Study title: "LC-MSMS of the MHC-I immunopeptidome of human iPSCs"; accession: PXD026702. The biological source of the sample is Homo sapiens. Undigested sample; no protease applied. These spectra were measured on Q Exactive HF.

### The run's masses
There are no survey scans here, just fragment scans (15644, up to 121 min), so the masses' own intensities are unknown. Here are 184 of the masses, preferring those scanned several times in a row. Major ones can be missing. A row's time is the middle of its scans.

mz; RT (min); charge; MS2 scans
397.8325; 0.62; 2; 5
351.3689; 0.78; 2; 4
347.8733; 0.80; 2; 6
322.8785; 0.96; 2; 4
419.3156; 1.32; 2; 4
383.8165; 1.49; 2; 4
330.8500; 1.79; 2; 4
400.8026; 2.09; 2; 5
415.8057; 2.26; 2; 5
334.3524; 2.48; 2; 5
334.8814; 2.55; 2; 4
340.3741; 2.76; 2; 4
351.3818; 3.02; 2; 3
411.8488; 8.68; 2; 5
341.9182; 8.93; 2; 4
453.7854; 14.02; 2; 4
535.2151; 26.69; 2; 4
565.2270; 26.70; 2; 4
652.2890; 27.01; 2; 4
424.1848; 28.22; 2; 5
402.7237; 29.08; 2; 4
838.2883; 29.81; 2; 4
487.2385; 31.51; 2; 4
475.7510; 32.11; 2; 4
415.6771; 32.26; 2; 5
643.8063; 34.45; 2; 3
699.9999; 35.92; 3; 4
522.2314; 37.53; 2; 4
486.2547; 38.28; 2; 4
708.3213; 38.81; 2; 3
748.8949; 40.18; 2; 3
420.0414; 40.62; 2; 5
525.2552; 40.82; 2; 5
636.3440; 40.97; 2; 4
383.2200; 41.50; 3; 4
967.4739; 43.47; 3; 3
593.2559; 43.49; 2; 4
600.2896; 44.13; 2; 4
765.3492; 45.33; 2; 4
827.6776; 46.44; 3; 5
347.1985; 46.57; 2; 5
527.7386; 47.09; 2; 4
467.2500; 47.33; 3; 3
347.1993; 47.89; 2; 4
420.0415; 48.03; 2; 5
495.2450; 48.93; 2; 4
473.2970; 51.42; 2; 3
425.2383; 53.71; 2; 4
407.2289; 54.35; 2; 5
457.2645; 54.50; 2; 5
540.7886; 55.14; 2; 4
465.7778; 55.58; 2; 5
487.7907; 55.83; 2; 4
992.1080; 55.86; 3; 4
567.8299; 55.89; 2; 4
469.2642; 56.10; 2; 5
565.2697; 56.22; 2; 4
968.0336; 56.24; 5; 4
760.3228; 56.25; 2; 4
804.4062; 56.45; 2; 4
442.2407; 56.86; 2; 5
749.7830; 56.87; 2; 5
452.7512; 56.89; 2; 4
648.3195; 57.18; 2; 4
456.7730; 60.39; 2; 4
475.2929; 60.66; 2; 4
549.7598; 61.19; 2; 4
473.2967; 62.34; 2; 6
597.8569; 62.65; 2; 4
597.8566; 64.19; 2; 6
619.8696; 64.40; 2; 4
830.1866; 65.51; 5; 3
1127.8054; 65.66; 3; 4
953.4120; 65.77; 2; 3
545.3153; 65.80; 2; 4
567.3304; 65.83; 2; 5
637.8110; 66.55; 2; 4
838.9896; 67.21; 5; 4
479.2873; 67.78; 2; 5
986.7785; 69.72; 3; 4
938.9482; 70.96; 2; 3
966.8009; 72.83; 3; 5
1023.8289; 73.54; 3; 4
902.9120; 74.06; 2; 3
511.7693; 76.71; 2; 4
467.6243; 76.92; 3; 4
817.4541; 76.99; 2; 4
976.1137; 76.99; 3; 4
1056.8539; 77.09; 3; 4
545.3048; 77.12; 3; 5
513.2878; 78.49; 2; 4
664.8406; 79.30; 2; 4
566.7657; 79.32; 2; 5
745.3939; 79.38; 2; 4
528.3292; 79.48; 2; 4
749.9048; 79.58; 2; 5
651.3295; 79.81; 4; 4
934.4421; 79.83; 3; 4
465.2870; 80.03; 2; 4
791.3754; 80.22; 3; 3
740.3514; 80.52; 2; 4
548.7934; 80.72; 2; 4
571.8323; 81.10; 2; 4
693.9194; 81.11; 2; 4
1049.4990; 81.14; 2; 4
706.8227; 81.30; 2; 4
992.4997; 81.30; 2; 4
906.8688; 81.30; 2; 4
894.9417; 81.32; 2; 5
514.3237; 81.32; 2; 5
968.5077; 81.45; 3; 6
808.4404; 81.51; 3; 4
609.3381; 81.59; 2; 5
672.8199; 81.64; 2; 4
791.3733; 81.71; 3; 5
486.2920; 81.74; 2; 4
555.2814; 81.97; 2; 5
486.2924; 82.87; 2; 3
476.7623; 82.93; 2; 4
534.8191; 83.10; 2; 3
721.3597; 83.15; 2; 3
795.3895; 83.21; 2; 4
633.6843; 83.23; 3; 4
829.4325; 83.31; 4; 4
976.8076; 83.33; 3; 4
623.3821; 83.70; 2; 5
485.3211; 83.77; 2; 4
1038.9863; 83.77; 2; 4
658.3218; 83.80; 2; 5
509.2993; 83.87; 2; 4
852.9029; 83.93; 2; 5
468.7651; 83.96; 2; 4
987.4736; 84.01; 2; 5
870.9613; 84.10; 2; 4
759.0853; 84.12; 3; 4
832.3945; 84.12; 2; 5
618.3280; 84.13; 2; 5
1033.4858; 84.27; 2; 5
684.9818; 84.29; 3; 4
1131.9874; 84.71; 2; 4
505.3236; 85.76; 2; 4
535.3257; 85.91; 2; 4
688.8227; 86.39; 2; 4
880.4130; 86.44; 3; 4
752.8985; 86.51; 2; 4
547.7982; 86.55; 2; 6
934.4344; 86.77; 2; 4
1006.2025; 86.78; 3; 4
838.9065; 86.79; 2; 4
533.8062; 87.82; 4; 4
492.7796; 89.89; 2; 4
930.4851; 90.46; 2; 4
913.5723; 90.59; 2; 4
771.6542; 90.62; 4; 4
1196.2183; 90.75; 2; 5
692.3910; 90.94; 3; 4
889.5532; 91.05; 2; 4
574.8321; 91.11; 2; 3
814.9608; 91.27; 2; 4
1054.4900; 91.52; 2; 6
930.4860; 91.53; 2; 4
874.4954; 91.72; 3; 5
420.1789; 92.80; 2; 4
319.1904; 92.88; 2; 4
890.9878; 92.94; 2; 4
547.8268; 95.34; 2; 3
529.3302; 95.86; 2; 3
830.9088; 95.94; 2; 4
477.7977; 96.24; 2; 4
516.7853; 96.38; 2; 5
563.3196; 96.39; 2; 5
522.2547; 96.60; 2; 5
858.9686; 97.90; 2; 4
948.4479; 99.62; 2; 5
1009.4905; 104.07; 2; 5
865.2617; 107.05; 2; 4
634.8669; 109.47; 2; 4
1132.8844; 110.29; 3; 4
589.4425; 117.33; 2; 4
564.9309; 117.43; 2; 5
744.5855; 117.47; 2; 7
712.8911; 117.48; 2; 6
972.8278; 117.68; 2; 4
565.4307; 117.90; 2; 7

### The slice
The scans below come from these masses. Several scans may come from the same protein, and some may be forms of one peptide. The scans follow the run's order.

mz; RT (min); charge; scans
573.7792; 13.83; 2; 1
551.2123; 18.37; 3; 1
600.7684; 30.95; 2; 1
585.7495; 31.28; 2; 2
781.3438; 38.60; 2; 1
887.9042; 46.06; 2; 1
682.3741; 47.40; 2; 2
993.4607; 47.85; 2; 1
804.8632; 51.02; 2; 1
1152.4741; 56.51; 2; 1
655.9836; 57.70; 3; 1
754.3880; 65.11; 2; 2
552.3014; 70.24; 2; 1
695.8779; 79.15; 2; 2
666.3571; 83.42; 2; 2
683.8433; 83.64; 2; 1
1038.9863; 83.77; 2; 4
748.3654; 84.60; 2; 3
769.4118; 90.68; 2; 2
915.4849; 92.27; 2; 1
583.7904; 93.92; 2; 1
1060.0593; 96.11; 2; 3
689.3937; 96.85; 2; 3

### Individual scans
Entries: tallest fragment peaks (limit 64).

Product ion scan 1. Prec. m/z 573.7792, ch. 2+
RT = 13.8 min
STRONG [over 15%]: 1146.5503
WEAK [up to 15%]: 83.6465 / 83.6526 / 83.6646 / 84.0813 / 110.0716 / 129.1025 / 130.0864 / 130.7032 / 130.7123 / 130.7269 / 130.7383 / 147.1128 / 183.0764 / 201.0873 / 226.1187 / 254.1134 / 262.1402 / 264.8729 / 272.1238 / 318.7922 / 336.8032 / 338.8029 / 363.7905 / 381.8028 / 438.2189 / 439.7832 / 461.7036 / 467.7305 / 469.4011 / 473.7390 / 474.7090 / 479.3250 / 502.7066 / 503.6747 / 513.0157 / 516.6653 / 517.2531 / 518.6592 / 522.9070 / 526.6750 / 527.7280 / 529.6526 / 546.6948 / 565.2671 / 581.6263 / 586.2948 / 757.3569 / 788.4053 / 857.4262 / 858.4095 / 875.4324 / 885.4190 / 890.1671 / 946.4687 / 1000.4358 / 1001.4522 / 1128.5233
Candidates:
* (ac)-ASASARGNQDK (confident)
From: OCIA domain-containing protein 2 (OCIAD2, Q56VL3)
Assigned peaks:
84.0813 imm(K-NH3)
129.1025 y1-H2O
130.0864 y1-NH3
147.1128 y1
183.0764 b2-H2O
201.0873 b2
254.1134 b3-H2O
262.1402 y2
272.1238 b3
438.2189 y8++
473.7390 y9++
517.2531 y10++
565.2671 parent-NH3++
586.2948 b6
757.3569 b8
788.4053 y7
857.4262 y8-H2O
858.4095 y8-NH3
875.4324 y8
885.4190 b9
946.4687 y9
1000.4358 b10
1146.5503 parent

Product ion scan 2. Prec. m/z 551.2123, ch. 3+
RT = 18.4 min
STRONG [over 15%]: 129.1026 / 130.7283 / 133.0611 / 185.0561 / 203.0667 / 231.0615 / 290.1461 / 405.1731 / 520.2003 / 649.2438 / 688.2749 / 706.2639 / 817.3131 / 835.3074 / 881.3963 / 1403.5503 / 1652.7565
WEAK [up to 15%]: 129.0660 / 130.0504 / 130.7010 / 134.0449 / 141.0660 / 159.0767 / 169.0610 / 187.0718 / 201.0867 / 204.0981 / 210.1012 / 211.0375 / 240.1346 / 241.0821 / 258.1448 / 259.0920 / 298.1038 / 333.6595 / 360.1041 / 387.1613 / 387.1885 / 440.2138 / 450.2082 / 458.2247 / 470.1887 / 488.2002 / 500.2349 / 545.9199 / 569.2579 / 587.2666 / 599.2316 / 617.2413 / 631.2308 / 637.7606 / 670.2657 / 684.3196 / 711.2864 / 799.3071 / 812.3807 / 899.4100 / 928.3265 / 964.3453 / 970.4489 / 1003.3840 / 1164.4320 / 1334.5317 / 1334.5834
Candidates:
* DDEKEAEEGEDDRD (confident)
From: Heterogeneous nuclear ribonucleoproteins C1/C2 (HNRNPC, P07910) (or a close relative)
Assigned peaks:
134.0449 y1
159.0767 internal EG-CO
169.0610 internal EG-H2O
187.0718 internal EG
201.0867 internal EA
203.0667 a2
231.0615 b2
240.1346 internal EK-H2O
241.0821 internal EE-H2O
258.1448 internal EK
259.0920 internal EE
290.1461 y2
360.1041 b3
387.1613 y3-H2O
387.1885 internal EKE
405.1731 y3
458.2247 internal EKEA
470.1887 b4-H2O
488.2002 b4
520.2003 y4
599.2316 b5-H2O
617.2413 b5
631.2308 y5-H2O
637.7606 y11-H2O++
649.2438 y5
670.2657 b6-H2O
688.2749 b6
706.2639 y6
711.2864 y12++
799.3071 b7-H2O
835.3074 y7
964.3453 y8
1003.3840 b9
1164.4320 y10
1403.5503 y12-H2O

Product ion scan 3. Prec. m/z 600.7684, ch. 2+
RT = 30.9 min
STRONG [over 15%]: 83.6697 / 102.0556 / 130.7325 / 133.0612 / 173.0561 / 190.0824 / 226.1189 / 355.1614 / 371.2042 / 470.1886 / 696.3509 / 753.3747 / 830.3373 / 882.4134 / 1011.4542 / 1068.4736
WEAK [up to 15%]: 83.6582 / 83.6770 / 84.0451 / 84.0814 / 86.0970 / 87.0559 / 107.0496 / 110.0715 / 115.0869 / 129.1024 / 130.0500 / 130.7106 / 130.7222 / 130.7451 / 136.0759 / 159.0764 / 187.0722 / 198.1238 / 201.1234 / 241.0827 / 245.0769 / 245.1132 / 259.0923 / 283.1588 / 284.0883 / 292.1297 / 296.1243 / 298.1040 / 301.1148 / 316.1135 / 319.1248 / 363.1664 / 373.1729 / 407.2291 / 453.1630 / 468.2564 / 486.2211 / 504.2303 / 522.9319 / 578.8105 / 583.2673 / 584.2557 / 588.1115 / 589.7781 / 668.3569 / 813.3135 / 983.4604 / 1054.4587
Candidates:
* RVDPPMGEEGN (confident)
From: La-related protein 1 (LARP1, Q6PKG0)
Assigned peaks:
84.0451 imm(E-H2O)
87.0559 imm(N)
102.0556 imm(E)
133.0612 y1
159.0764 internal GE-CO
173.0561 y2-NH3
187.0722 internal GE
190.0824 y2
241.0827 internal EE-H2O
259.0923 internal EE
283.1588 b5++
298.1040 internal GEE-H2O
301.1148 y3-H2O
316.1135 internal GEE
319.1248 y3
371.2042 b3
468.2564 b4
668.3569 a6
696.3509 b6
753.3747 b7
813.3135 y8-NH3
830.3373 y8
882.4134 b8
983.4604 a9
1011.4542 b9
1068.4736 b10

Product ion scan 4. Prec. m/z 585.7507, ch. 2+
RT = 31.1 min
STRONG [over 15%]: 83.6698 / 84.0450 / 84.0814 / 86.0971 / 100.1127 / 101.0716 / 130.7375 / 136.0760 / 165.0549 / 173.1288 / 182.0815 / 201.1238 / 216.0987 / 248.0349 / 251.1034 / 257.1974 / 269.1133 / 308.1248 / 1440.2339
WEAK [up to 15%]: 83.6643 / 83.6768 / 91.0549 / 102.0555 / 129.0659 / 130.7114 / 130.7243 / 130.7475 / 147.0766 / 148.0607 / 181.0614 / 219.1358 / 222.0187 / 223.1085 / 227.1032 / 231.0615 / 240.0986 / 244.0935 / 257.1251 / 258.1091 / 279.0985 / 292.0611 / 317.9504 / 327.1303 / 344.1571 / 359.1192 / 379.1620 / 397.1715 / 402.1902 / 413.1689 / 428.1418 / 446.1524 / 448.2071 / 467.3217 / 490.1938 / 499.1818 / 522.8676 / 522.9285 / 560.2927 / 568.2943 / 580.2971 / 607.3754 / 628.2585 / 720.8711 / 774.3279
Candidates:
* SIDDQSQQSY (fairly confident)
From: Protein YIPF5 (YIPF5, Q969M3)
Assigned peaks:
84.0450 imm(Q-NH3)
86.0971 imm(L/I)
101.0716 imm(Q)
136.0760 imm(Y)
173.1288 a2
182.0815 y1
201.1238 b2
251.1034 y2-H2O
269.1133 y2
344.1571 internal QSQ
359.1192 internal DDQ
379.1620 y3-H2O
397.1715 y3
413.1689 b4-H2O
446.1524 internal DDQS
628.2585 b6-H2O
774.3279 b7

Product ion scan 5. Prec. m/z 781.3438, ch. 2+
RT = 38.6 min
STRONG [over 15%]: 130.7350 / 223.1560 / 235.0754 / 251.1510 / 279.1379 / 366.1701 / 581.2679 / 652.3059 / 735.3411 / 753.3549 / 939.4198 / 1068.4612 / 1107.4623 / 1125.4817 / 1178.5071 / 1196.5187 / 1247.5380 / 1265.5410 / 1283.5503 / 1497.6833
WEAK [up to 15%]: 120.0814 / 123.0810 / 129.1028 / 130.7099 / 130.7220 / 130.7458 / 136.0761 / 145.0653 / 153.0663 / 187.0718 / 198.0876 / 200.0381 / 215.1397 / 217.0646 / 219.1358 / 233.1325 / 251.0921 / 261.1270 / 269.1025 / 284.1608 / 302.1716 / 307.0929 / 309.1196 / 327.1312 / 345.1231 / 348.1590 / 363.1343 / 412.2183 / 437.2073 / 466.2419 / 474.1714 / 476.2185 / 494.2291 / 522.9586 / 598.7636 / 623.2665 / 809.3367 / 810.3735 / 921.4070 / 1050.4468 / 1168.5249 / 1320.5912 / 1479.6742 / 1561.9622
Candidates:
* HISQDATGEEGASM(ox)L (confident)
From: 60S ribosomal export protein NMD3 (NMD3, Q96D46)
Assigned peaks:
187.0718 internal DA
215.1397 y2-CH4SO
217.0646 internal SM(ox)-H2O
223.1560 a2
235.0754 internal SM(ox)
251.1510 b2
261.1270 y2-H2O
279.1379 y2
302.1716 y3-CH4SO
348.1590 y3-H2O
363.1343 internal GASM(ox)
366.1701 y3
437.2073 y4
466.2419 b4
476.2185 y5-H2O
494.2291 y5
581.2679 b5
598.7636 b12++
623.2665 y6
652.3059 b6
735.3411 b7-H2O
753.3549 b7
809.3367 y8
810.3735 b8
921.4070 b9-H2O
939.4198 b9
1050.4468 b10-H2O
1068.4612 b10
1107.4623 b11-H2O
1125.4817 b11
1168.5249 a12
1178.5071 b12-H2O
1196.5187 b12
1247.5380 y13-CH4SO
1265.5410 b13-H2O
1283.5503 b13

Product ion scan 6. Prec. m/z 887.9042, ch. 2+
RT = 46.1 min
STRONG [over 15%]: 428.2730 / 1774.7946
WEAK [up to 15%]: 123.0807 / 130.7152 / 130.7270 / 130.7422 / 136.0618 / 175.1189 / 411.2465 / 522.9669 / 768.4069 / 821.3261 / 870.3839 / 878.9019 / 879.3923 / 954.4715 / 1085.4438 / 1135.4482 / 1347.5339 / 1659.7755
Candidates:
* DFLGSGEDGEGAPDPRR (fairly confident)
From: Striatin-4 (STRN4, Q9NRL3)
Assigned peaks:
175.1189 y1
411.2465 y3-NH3
428.2730 y3
768.4069 y7
821.3261 b8
878.9019 parent-H2O++
879.3923 parent-NH3++
954.4715 y9
1135.4482 b12
1347.5339 b14
1659.7755 y16
1774.7946 parent

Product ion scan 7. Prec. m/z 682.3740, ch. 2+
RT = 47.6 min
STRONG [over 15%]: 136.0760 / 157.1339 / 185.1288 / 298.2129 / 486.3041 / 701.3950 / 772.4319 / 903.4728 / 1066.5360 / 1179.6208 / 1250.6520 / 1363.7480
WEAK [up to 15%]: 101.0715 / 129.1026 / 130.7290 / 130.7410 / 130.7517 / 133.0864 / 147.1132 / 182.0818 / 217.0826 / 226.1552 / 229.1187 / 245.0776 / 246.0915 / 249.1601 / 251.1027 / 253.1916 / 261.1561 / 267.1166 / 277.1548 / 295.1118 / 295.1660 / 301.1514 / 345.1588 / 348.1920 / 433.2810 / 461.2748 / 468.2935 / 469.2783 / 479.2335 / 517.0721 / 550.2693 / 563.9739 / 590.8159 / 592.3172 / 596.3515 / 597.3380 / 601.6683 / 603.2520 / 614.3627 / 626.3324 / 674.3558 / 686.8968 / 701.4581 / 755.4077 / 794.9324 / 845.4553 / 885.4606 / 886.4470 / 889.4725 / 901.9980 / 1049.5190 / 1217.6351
Candidates:
* IALYMASQPKNK (confident)
From: Cytochrome c oxidase subunit 7A2-like, mitochondrial (COX7A2L, O14548)
Assigned peaks:
101.0715 imm(Q)
129.1026 y1-H2O
136.0760 imm(Y)
147.1132 y1
157.1339 a2
185.1288 b2
226.1552 internal PK
249.1601 internal LY-CO
261.1561 y2
267.1166 internal YM-CO
277.1548 internal LY
295.1118 internal YM
298.2129 b3
348.1920 internal ALY
433.2810 a4
461.2748 b4
468.2935 y4-H2O
469.2783 y4-NH3
479.2335 internal ALYM
486.3041 y4
592.3172 b5
597.3380 y5-NH3
614.3627 y5
701.3950 y6
755.4077 y7-NH3
772.4319 y7
885.4606 y8-H2O
886.4470 y8-NH3
903.4728 y8
1049.5190 y9-NH3
1066.5360 y9
1179.6208 y10
1217.6351 b11
1250.6520 y11
1363.7480 parent

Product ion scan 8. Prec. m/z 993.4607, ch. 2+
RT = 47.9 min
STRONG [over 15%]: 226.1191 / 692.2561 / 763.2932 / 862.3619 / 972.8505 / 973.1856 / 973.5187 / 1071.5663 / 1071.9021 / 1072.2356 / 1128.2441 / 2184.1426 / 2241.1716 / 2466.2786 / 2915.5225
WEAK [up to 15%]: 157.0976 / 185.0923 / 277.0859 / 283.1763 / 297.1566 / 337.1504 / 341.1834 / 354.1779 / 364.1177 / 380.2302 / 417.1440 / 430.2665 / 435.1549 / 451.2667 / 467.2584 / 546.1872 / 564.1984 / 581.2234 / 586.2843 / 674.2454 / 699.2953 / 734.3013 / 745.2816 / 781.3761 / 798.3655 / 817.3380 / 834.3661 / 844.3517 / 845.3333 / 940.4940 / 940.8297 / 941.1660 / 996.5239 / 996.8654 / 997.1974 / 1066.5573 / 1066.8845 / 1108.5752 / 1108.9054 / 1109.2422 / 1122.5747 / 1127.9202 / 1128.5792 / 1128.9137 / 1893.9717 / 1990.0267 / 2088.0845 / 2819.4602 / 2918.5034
Candidates: no peptide assigned

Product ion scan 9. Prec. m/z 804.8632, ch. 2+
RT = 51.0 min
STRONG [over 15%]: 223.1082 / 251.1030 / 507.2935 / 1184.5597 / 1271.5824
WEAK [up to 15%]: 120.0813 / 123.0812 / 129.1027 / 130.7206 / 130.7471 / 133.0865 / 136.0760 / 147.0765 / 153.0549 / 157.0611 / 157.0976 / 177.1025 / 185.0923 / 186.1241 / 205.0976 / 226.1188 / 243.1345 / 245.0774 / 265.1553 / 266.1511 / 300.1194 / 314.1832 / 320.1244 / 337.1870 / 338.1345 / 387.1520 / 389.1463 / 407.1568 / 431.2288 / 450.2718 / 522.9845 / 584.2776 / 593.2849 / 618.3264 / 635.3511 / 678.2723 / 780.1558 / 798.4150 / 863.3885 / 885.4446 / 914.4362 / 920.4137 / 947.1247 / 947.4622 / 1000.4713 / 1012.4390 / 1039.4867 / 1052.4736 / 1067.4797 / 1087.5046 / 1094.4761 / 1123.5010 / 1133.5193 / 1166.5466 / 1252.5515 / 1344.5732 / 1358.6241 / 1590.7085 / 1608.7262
Candidates:
* SYSSPSDSYQGKGFV (confident)
From: Nectin-2 (NECTIN2, Q92692)
Assigned peaks:
120.0813 imm(F)
136.0760 imm(Y)
157.0976 internal SP-CO
177.1025 internal GF-CO
185.0923 internal SP
186.1241 internal GK
205.0976 internal GF
223.1082 a2
251.1030 b2
265.1553 y2
300.1194 internal PSD
314.1832 internal QGK
320.1244 b3-H2O
338.1345 b3
387.1520 internal SPSD
407.1568 b4-H2O
450.2718 y4
507.2935 y5
618.3264 y6-NH3
635.3511 y6
678.2723 internal PSDSYQ
798.4150 y7
885.4446 y8
1000.4713 y9
1087.5046 y10
1166.5466 y11-H2O
1184.5597 y11
1271.5824 y12
1344.5732 b13
1358.6241 y13
1608.7262 parent
Another precursor seems to contribute: APPAPGPASGGSGEVDEL (2+), giving b3 266.1511, b4 337.1870, b12 947.4622, b14 1133.5193

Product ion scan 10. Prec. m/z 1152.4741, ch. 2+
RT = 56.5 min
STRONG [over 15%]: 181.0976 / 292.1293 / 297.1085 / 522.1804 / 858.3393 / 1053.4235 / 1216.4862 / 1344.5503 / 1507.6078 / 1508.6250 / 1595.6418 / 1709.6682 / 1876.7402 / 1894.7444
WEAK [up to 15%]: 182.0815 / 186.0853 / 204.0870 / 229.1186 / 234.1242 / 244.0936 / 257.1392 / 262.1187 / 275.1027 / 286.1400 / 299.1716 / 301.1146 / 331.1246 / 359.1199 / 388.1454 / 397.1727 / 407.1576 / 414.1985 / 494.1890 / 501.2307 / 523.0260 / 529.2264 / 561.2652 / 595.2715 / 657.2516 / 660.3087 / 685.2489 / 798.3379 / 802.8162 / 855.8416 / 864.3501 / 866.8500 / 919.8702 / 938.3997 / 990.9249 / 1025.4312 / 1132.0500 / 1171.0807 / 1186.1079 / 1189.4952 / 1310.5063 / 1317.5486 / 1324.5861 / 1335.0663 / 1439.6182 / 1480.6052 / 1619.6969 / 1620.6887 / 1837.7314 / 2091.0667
Candidates:
* YQDDYPRDYQYSDQGIDY (confident)
From: Calponin-3 (CNN3, Q15417)
Assigned peaks:
182.0815 y1
186.0853 internal QG
229.1186 internal ID
244.0936 internal QD
275.1027 b2-NH3
286.1400 internal GID
292.1293 b2
297.1085 y2
299.1716 internal QGI
301.1146 internal DQG
331.1246 internal SDQ
359.1199 internal QDD
388.1454 internal SDQG
407.1576 b3
414.1985 internal DQGI
494.1890 a4
522.1804 b4
595.2715 y5
657.2516 a5
660.3087 internal PRDYQ
685.2489 b5
938.3997 b7
1025.4312 a8
1053.4235 b8
1216.4862 b9
1344.5503 b10
1507.6078 b11
1619.6969 y13
1620.6887 y13 isotope
1709.6682 b13
1837.7314 b14
1876.7402 b15-H2O
1894.7444 b15

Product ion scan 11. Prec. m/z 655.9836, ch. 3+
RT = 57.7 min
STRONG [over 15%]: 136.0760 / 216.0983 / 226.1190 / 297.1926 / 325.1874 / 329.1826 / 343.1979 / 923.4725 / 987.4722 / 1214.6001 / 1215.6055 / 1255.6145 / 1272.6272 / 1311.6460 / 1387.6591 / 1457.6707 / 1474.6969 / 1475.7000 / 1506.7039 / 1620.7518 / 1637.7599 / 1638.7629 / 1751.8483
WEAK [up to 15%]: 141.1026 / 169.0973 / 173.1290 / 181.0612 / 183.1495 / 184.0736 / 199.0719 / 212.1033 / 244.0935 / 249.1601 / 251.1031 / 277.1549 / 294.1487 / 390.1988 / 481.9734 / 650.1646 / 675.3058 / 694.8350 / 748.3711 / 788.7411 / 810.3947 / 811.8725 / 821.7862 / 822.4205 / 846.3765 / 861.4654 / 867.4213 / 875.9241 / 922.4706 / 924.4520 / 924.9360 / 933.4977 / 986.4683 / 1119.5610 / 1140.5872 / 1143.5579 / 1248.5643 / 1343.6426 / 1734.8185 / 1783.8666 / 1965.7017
Candidates:
* SQIYSDGPGEALRAMKEN (confident)
From: ATP-dependent RNA helicase DDX3X (DDX3X, O00571)
Assigned peaks:
136.0760 imm(Y)
199.0719 b2-NH3
212.1033 internal GPG
216.0983 b2
244.0935 y2-H2O
329.1826 b3
390.1988 y3
748.3711 y6
861.4654 y7
867.4213 y16-NH3++
875.9241 y16++
1215.6055 y11
1255.6145 y12-NH3
1272.6272 y12
1387.6591 y13
1457.6707 y14-NH3
1474.6969 y14
1475.7000 y14 isotope
1637.7599 y15

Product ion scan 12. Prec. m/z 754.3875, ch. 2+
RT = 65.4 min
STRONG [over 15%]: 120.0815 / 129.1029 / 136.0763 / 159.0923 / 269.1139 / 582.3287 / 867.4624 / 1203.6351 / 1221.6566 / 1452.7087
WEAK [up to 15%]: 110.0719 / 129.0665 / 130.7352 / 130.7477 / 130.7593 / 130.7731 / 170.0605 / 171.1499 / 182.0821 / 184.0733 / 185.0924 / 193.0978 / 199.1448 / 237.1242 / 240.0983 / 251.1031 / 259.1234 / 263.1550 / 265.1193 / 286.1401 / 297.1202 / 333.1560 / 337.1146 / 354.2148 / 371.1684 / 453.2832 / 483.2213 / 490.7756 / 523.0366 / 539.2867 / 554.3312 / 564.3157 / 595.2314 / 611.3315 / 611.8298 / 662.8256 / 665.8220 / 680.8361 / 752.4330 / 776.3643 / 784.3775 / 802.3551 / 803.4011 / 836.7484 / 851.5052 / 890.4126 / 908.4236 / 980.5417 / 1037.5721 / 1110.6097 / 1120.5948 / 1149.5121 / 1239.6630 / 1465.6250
Candidates:
* (ac)-SKGPAVGIDLGTTYS (fairly confident)
From: Heat shock cognate 71 kDa protein (HSPA8, P11142)
Assigned peaks:
136.0763 imm(Y)
251.1031 y2-H2O
269.1139 y2
286.1401 internal GID
354.2148 internal KGPA
490.7756 b10++
554.3312 a6
564.3157 b6-H2O
582.3287 b6
611.3315 b13-H2O++
611.8298 b13-NH3++
752.4330 b8
867.4624 b9
980.5417 b10
1037.5721 b11
1120.5948 b12-H2O
1221.6566 b13-H2O
1239.6630 b13

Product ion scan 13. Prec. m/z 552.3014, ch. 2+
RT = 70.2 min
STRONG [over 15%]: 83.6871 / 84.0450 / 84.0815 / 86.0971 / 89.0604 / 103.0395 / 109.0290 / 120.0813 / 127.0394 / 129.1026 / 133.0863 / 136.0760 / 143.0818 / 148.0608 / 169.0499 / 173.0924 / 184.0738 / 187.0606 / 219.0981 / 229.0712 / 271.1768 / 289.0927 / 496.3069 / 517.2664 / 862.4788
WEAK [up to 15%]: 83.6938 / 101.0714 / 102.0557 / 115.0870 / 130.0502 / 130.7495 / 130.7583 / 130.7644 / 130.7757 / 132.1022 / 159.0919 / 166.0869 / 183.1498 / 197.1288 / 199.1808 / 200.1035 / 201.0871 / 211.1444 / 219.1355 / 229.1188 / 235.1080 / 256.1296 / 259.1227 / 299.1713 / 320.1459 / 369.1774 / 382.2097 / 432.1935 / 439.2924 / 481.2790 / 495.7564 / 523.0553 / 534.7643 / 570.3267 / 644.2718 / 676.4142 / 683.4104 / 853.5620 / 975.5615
Candidates:
* AAGVASLLTTAE (confident)
From: 60 kDa heat shock protein, mitochondrial (HSPD1, P10809)
Assigned peaks:
84.0450 imm(E-H2O)
86.0971 imm(L/I)
102.0557 imm(E)
115.0870 a2
130.0502 y1-H2O
143.0818 b2
148.0608 y1
200.1035 b3
201.0871 y2-H2O
219.0981 y2
271.1768 a4
299.1713 b4
320.1459 y3
570.3267 b7
683.4104 b8

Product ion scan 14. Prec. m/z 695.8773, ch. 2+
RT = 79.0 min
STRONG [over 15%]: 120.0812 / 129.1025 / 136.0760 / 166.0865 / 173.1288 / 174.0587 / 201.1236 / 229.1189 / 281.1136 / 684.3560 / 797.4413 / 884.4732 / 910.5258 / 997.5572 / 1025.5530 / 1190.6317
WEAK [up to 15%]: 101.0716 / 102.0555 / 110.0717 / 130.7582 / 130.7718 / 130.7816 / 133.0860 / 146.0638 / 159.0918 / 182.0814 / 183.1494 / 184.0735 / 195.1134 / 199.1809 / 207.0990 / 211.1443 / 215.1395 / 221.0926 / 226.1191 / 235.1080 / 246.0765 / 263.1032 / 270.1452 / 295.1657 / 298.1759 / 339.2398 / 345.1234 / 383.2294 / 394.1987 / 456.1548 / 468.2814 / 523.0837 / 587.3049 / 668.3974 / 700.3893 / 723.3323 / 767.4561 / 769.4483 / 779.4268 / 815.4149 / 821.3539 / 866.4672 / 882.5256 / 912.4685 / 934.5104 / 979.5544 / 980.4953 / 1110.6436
Candidates:
* SLPIKESEIIDF (fairly confident)
* SLPIKEESIIDF (doubtful)
Two adjacent residues could be the other way round.
From: Small ribosomal subunit protein uS5 (RPS2, P15880)
Assigned peaks (top candidate):
102.0555 imm(E)
120.0812 imm(F)
166.0865 y1
173.1288 a2
201.1236 b2
263.1032 y2-H2O
281.1136 y2
298.1759 b3
339.2398 internal PIK
394.1987 y3
468.2814 internal PIKE
587.3049 y10-NH3++
668.3974 b6
684.3560 internal PIKESE
866.4672 b8-H2O
884.4732 b8
979.5544 b9-H2O
980.4953 y8
997.5572 b9
1110.6436 b10
1190.6317 y10

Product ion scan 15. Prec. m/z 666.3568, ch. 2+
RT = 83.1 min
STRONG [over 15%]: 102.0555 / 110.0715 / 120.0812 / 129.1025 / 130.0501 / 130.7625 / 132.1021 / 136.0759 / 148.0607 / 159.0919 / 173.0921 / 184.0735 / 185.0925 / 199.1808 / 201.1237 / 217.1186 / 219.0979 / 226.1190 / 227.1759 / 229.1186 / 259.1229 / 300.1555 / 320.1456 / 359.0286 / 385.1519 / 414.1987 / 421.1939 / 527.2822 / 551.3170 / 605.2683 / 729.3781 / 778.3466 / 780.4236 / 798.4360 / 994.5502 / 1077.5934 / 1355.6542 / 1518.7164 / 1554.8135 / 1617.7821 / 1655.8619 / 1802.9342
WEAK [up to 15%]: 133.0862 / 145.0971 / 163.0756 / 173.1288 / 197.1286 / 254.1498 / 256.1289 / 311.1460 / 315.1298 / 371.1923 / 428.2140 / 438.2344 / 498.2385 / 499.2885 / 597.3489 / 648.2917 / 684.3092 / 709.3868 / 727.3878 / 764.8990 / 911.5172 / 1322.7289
Against scan 13, the neutral mass is about 228.11 Da heavier. Shared peaks include scan 13's y1, y2 and y3. Shifted by that mass: that scan's b2 to 371.1923 (b4 here), b3 to 428.2140 (b5 here), b4 to 527.2822 (b6 here), b7 to 798.4360 (b9 here), b8 to 911.5172 (b10 here).
Candidates:
* LDAAGVASLLTTAE (confident)
From: 60 kDa heat shock protein, mitochondrial (HSPD1, P10809)
Assigned peaks:
102.0555 imm(E)
130.0501 y1-H2O
148.0607 y1
201.1237 a2
219.0979 y2
229.1186 b2
300.1555 b3
315.1298 internal DAAG
320.1456 y3
371.1923 b4
421.1939 y4
428.2140 b5
499.2885 a6
527.2822 b6
780.4236 b9-H2O
798.4360 b9
911.5172 b10
994.5502 b11-H2O

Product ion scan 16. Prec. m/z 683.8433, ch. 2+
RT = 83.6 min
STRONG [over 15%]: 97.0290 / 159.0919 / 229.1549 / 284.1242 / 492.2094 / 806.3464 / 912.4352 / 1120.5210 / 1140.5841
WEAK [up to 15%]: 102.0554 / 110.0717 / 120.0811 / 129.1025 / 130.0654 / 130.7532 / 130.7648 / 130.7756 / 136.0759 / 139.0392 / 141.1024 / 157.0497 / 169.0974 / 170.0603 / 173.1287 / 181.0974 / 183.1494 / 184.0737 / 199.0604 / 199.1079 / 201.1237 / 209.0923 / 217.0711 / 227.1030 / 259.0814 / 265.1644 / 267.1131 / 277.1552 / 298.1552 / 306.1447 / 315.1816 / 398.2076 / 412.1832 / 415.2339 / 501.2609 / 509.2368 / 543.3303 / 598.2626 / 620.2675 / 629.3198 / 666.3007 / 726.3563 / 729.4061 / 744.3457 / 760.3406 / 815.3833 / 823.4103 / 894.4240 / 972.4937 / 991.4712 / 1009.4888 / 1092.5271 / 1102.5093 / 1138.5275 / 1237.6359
Candidates:
* EPPADQWKWPI (confident)
From: NADH dehydrogenase [ubiquinone] 1 alpha subcomplex subunit 5 (NDUFA5, Q16718)
Assigned peaks:
102.0554 a1
141.1024 internal PA-CO
159.0919 imm(W)
169.0974 internal PA
199.1079 a2
209.0923 b2-H2O
227.1030 b2
229.1549 y2
284.1242 internal PAD
306.1447 b3-H2O
315.1816 internal WK
412.1832 internal PADQ
415.2339 y3
492.2094 b5-H2O
501.2609 internal WKW
509.2368 internal PPADQ
543.3303 y4
598.2626 internal PADQW
620.2675 b6-H2O
629.3198 internal QWKW
726.3563 internal PADQWK
729.4061 y5
806.3464 b7-H2O
972.4937 y7
1120.5210 b9-H2O
1138.5275 b9
1140.5841 y9
1237.6359 y10

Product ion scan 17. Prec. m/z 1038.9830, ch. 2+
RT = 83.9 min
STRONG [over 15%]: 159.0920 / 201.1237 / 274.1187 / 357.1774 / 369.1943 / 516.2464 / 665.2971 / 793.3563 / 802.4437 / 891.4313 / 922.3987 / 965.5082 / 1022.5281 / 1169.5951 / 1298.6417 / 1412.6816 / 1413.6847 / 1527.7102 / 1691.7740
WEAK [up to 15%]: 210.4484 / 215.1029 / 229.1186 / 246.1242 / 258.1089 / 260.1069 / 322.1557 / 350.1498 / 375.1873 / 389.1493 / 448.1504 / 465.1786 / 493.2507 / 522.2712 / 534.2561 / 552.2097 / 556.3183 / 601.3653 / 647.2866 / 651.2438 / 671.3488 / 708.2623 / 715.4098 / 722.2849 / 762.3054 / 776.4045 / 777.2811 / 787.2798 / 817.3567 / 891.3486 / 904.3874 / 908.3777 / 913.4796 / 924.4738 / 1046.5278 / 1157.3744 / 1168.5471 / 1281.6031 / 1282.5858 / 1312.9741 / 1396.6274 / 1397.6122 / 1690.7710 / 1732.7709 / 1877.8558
Candidates:
* ISWYDNEFGYSNRVVDL (confident)
From: Glyceraldehyde-3-phosphate dehydrogenase (GAPDH, P04406)
Assigned peaks:
159.0920 imm(W)
201.1237 b2
215.1029 internal VD
229.1186 y2-H2O
246.1242 internal SW-CO
274.1187 internal SW
322.1557 internal WY-CO
350.1498 internal WY
369.1943 b3-H2O
465.1786 internal WYD
552.2097 internal SWYD
601.3653 y5
647.2866 b5-H2O
665.2971 b5
715.4098 y6
762.3054 b6-NH3
802.4437 y7
891.3486 b7-NH3
908.3777 b7
965.5082 y8
1022.5281 y9
1169.5951 y10
1281.6031 y11-NH3
1298.6417 y11
1412.6816 y12
1413.6847 y12 isotope
1527.7102 y13
1690.7710 y14

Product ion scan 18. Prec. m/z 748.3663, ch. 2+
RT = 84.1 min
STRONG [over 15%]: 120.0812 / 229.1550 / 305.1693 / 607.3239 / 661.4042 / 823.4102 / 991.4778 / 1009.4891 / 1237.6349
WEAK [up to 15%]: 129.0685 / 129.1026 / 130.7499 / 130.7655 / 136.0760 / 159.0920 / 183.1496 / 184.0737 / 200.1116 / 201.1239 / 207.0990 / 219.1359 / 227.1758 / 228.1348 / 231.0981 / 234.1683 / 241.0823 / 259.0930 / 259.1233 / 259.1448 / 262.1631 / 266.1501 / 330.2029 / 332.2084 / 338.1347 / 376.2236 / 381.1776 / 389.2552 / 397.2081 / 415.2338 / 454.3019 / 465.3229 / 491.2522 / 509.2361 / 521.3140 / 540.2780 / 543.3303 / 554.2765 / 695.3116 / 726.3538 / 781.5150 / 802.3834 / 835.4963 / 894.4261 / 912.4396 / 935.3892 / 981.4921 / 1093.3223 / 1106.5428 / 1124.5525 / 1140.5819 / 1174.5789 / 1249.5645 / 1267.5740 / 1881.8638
Against scan 16, this peptide measures about 129.05 Da heavier. The peaks in common include that scan's y2, y3, y4, y9 and y10. Moved by the same mass: scan 16's b9 to 1267.5740 (b10 here).
Candidates:
* EEPPADQWKWPI (fairly confident)
From: NADH dehydrogenase [ubiquinone] 1 alpha subcomplex subunit 5 (NDUFA5, Q16718)
Assigned peaks:
159.0920 imm(W)
229.1550 y2
231.0981 a2
241.0823 b2-H2O
259.0930 b2
266.1501 internal PPA
338.1347 b3-H2O
381.1776 internal PPAD
415.2338 y3
509.2361 internal PPADQ
543.3303 y4
695.3116 internal PPADQW
726.3538 internal PADQWK
935.3892 b8-H2O
1140.5819 y9
1237.6349 y10
1249.5645 b10-H2O
1267.5740 b10

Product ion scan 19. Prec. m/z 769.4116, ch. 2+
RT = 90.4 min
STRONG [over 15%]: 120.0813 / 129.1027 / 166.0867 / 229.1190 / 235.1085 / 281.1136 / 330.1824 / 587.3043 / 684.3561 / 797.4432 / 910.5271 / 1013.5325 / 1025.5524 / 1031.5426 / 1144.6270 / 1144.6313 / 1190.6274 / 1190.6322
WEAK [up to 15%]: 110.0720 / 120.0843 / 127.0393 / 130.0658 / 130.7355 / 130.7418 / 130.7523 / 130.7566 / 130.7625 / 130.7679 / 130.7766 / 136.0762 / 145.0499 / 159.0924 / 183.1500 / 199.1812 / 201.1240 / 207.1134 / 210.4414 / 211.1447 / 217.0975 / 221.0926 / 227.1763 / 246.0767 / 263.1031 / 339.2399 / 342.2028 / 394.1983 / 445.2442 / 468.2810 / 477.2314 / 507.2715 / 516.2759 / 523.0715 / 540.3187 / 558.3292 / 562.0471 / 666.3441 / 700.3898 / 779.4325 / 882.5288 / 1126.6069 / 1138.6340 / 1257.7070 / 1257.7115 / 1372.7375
Compared with scan 14, the neutral mass is about 147.07 Da heavier. Shared peaks include scan 14's y1, y2, y3 and y10. Shifted by that mass: that scan's b3 to 445.2442 (b4 here), b8 to 1031.5426 (b9 here), b9 to 1144.6270 (b10 here), b10 to 1257.7070 (b11 here).
Candidates:
* FSLPIKESEIIDF (confident)
From: Small ribosomal subunit protein uS5 (RPS2, P15880)
Assigned peaks:
120.0813 imm(F)
166.0867 y1
183.1500 internal LP-CO
199.1812 internal II-CO
201.1240 internal SL
207.1134 a2
211.1447 internal LP
217.0975 b2-H2O
227.1763 internal II
229.1190 internal ID
235.1085 b2
263.1031 y2-H2O
281.1136 y2
330.1824 b3-H2O
339.2399 internal PIK
342.2028 internal IID
394.1983 y3
445.2442 b4
468.2810 internal PIKE
516.2759 b9++
540.3187 b5-H2O
558.3292 b5
587.3043 y10-NH3++
684.3561 internal PIKESE
1013.5325 b9-H2O
1031.5426 b9
1126.6069 b10-H2O
1144.6270 b10
1190.6322 y10
1257.7070 b11
1372.7375 b12

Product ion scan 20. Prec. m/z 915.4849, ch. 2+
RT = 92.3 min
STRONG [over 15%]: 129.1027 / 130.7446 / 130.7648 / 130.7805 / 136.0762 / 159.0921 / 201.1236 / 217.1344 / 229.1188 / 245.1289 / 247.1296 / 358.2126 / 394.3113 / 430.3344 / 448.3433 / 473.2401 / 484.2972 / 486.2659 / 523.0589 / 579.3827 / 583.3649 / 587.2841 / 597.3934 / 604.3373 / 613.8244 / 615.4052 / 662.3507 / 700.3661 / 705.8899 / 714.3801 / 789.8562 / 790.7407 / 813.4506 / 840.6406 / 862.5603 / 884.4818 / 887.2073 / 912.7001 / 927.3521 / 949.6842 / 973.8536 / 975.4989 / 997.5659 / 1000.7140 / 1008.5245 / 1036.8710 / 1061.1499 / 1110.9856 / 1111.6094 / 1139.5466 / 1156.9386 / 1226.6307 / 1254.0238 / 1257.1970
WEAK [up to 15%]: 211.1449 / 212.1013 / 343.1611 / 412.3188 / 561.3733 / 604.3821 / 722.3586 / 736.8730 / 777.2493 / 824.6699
Candidates:
* NSGKVDIVAINDPFIDL (confident)
From: Glyceraldehyde-3-phosphate dehydrogenase (GAPDH, P04406)
Assigned peaks:
229.1188 y2-H2O
247.1296 y2
343.1611 internal IND
358.2126 internal PFI
473.2401 internal DPFI
486.2659 b5
604.3373 y5
613.8244 b12++
662.3507 b13++
714.3801 b7
813.4506 b8
884.4818 b9
997.5659 b10
1111.6094 b11
1226.6307 b12

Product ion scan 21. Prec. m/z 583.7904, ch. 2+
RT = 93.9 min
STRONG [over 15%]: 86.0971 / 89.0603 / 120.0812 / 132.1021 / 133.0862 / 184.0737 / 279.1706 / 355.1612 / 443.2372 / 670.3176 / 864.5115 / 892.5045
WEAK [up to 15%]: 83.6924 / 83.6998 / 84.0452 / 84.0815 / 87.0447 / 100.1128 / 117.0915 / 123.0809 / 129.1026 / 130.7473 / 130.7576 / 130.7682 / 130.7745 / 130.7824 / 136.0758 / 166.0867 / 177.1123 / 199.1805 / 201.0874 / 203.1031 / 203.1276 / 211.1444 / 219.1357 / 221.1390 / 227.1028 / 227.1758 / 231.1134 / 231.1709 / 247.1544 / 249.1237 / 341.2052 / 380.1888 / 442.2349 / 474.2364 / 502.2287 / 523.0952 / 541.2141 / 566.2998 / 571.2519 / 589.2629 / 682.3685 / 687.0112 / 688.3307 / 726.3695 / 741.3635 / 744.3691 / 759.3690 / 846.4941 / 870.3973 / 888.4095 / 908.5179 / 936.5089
Candidates:
* PEQFSVAEFL (confident)
From: Arf-GAP with SH3 domain, ANK repeat and PH domain-containing protein 3 (ASAP3, Q8TDY4)
Assigned peaks:
84.0452 imm(E-H2O)
86.0971 imm(L/I)
120.0812 imm(F)
132.1021 y1
201.0874 internal AE
227.1028 b2
279.1706 y2
355.1612 b3
474.2364 a4
502.2287 b4
571.2519 b5-H2O
589.2629 b5
670.3176 b6-H2O
688.3307 b6
741.3635 b7-H2O
759.3690 b7
870.3973 b8-H2O
888.4095 b8

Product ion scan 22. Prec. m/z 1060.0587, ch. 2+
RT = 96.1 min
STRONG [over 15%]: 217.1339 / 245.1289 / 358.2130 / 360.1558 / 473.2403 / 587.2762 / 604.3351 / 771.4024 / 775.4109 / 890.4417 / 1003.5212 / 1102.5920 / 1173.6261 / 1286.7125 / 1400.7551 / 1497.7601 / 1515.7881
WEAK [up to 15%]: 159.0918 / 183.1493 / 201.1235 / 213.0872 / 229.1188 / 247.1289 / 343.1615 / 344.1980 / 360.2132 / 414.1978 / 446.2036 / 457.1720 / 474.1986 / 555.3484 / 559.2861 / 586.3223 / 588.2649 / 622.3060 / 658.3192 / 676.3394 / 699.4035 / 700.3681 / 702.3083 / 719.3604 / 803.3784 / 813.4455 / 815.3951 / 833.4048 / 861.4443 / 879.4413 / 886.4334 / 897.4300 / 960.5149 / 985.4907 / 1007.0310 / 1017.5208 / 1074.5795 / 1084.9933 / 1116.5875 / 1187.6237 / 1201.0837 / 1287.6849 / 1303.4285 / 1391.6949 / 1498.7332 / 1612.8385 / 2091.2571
Against scan 20, this peptide measures about 289.15 Da heavier. Shared peaks include scan 20's y2 and y5. Shifted by that mass: that scan's b5 to 775.4109 (b8 here), b7 to 1003.5212 (b10 here), b8 to 1102.5920 (b11 here), b9 to 1173.6261 (b12 here), b10 to 1286.7125 (b13 here).
Candidates:
* AAFNSGKVDIVAINDPFIDL (confident)
From: Glyceraldehyde-3-phosphate dehydrogenase (GAPDH, P04406)
Assigned peaks:
213.0872 internal DP
217.1339 internal PF-CO
229.1188 y2-H2O
245.1289 internal PF
247.1289 y2
343.1615 internal IND
358.2130 internal PFI
360.1558 internal DPF
360.2132 y3
414.1978 internal AIND
473.2403 internal DPFI
474.1986 b5-NH3
586.3223 y5-H2O
604.3351 y5
676.3394 b7
719.3604 y6
775.4109 b8
815.3951 y7-H2O
833.4048 y7
890.4417 b9
1003.5212 b10
1017.5208 y9
1102.5920 b11
1116.5875 y10
1173.6261 b12
1286.7125 b13
1400.7551 b14
1497.7601 b15-H2O
1515.7881 b15
1612.8385 b16

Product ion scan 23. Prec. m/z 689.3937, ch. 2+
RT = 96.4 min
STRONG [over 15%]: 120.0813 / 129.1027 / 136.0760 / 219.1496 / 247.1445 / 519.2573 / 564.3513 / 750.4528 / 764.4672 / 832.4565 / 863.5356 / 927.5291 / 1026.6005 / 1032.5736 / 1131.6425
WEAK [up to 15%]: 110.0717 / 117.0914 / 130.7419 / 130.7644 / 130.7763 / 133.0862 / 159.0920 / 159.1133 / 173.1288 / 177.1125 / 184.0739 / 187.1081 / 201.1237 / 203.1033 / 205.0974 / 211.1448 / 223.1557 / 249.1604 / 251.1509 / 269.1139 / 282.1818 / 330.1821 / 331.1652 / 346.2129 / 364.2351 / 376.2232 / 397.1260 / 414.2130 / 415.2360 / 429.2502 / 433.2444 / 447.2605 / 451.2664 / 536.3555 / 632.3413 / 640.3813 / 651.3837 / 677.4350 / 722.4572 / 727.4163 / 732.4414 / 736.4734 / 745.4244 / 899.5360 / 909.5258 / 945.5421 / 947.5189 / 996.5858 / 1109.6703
Candidates:
* FVVSLSLLHLYS (confident)
From: Signal transducer CD24 (CD24, P25063)
Assigned peaks:
110.0717 imm(H)
120.0813 imm(F)
136.0760 imm(Y)
159.1133 internal VS-CO
173.1288 internal SL-CO
187.1081 internal VS
201.1237 internal SL
219.1496 a2
223.1557 internal LH-CO
247.1445 b2
251.1509 internal LH
269.1139 y2
346.2129 b3
364.2351 internal LLH
414.2130 internal HLY
415.2360 b4-H2O
433.2444 b4
451.2664 internal SLLH
519.2573 y4
632.3413 y5
727.4163 y6-H2O
745.4244 y6
832.4565 y7
927.5291 y8-H2O
945.5421 y8
996.5858 b9
1032.5736 y9
1109.6703 b10
1131.6425 y10

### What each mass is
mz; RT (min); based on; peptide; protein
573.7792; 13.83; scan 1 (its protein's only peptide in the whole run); (ac)-ASASARGNQDK; OCIAD2 (rests on one peptide)
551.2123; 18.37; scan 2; DDEKEAEEGEDDRD; HNRNPC (or a close relative)
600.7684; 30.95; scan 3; RVDPPMGEEGN; LARP1
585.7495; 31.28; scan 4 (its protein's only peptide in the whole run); SIDDQSQQSY; YIPF5 (rests on one peptide)
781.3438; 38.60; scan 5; HISQDATGEEGASM(ox)L; NMD3
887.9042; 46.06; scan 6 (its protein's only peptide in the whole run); DFLGSGEDGEGAPDPRR; STRN4 (rests on one peptide)
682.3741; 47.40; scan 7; IALYMASQPKNK; COX7A2L
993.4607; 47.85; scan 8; unknown; -
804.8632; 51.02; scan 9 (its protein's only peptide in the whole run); SYSSPSDSYQGKGFV; NECTIN2 (rests on one peptide)
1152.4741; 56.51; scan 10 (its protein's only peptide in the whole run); YQDDYPRDYQYSDQGIDY; CNN3 (rests on one peptide)
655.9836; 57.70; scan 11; SQIYSDGPGEALRAMKEN; DDX3X
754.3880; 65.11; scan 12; (ac)-SKGPAVGIDLGTTYS; HSPA8
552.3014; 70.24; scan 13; AAGVASLLTTAE; HSPD1
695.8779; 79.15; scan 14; SLPIKESEIIDF; RPS2
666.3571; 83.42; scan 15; LDAAGVASLLTTAE; HSPD1
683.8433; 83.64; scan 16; EPPADQWKWPI; NDUFA5
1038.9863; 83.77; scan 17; ISWYDNEFGYSNRVVDL; GAPDH
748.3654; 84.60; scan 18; EEPPADQWKWPI; NDUFA5
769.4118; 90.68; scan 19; FSLPIKESEIIDF; RPS2
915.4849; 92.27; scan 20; NSGKVDIVAINDPFIDL; GAPDH
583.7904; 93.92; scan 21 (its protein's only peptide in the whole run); PEQFSVAEFL; ASAP3 (rests on one peptide)
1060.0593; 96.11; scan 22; AAFNSGKVDIVAINDPFIDL; GAPDH
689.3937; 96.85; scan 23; FVVSLSLLHLYS; CD24

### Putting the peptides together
- Scans 13 and 15: 2 peptides of 60 kDa heat shock protein, mitochondrial (HSPD1, P10809). These scans cover residues 530-543 of its 573 residues.
- Scans 14 and 19: 2 peptides of Small ribosomal subunit protein uS5 (RPS2, P15880). These scans cover residues 84-96 of its 293 residues.
- Scans 16 and 18: 2 peptides of NADH dehydrogenase [ubiquinone] 1 alpha subcomplex subunit 5 (NDUFA5, Q16718). These scans cover residues 105-116 of its 116 residues.
- Scans 17, 20 and 22: 3 peptides of Glyceraldehyde-3-phosphate dehydrogenase (GAPDH, P04406). These scans cover residues 21-40 and 311-327 of its 335 residues.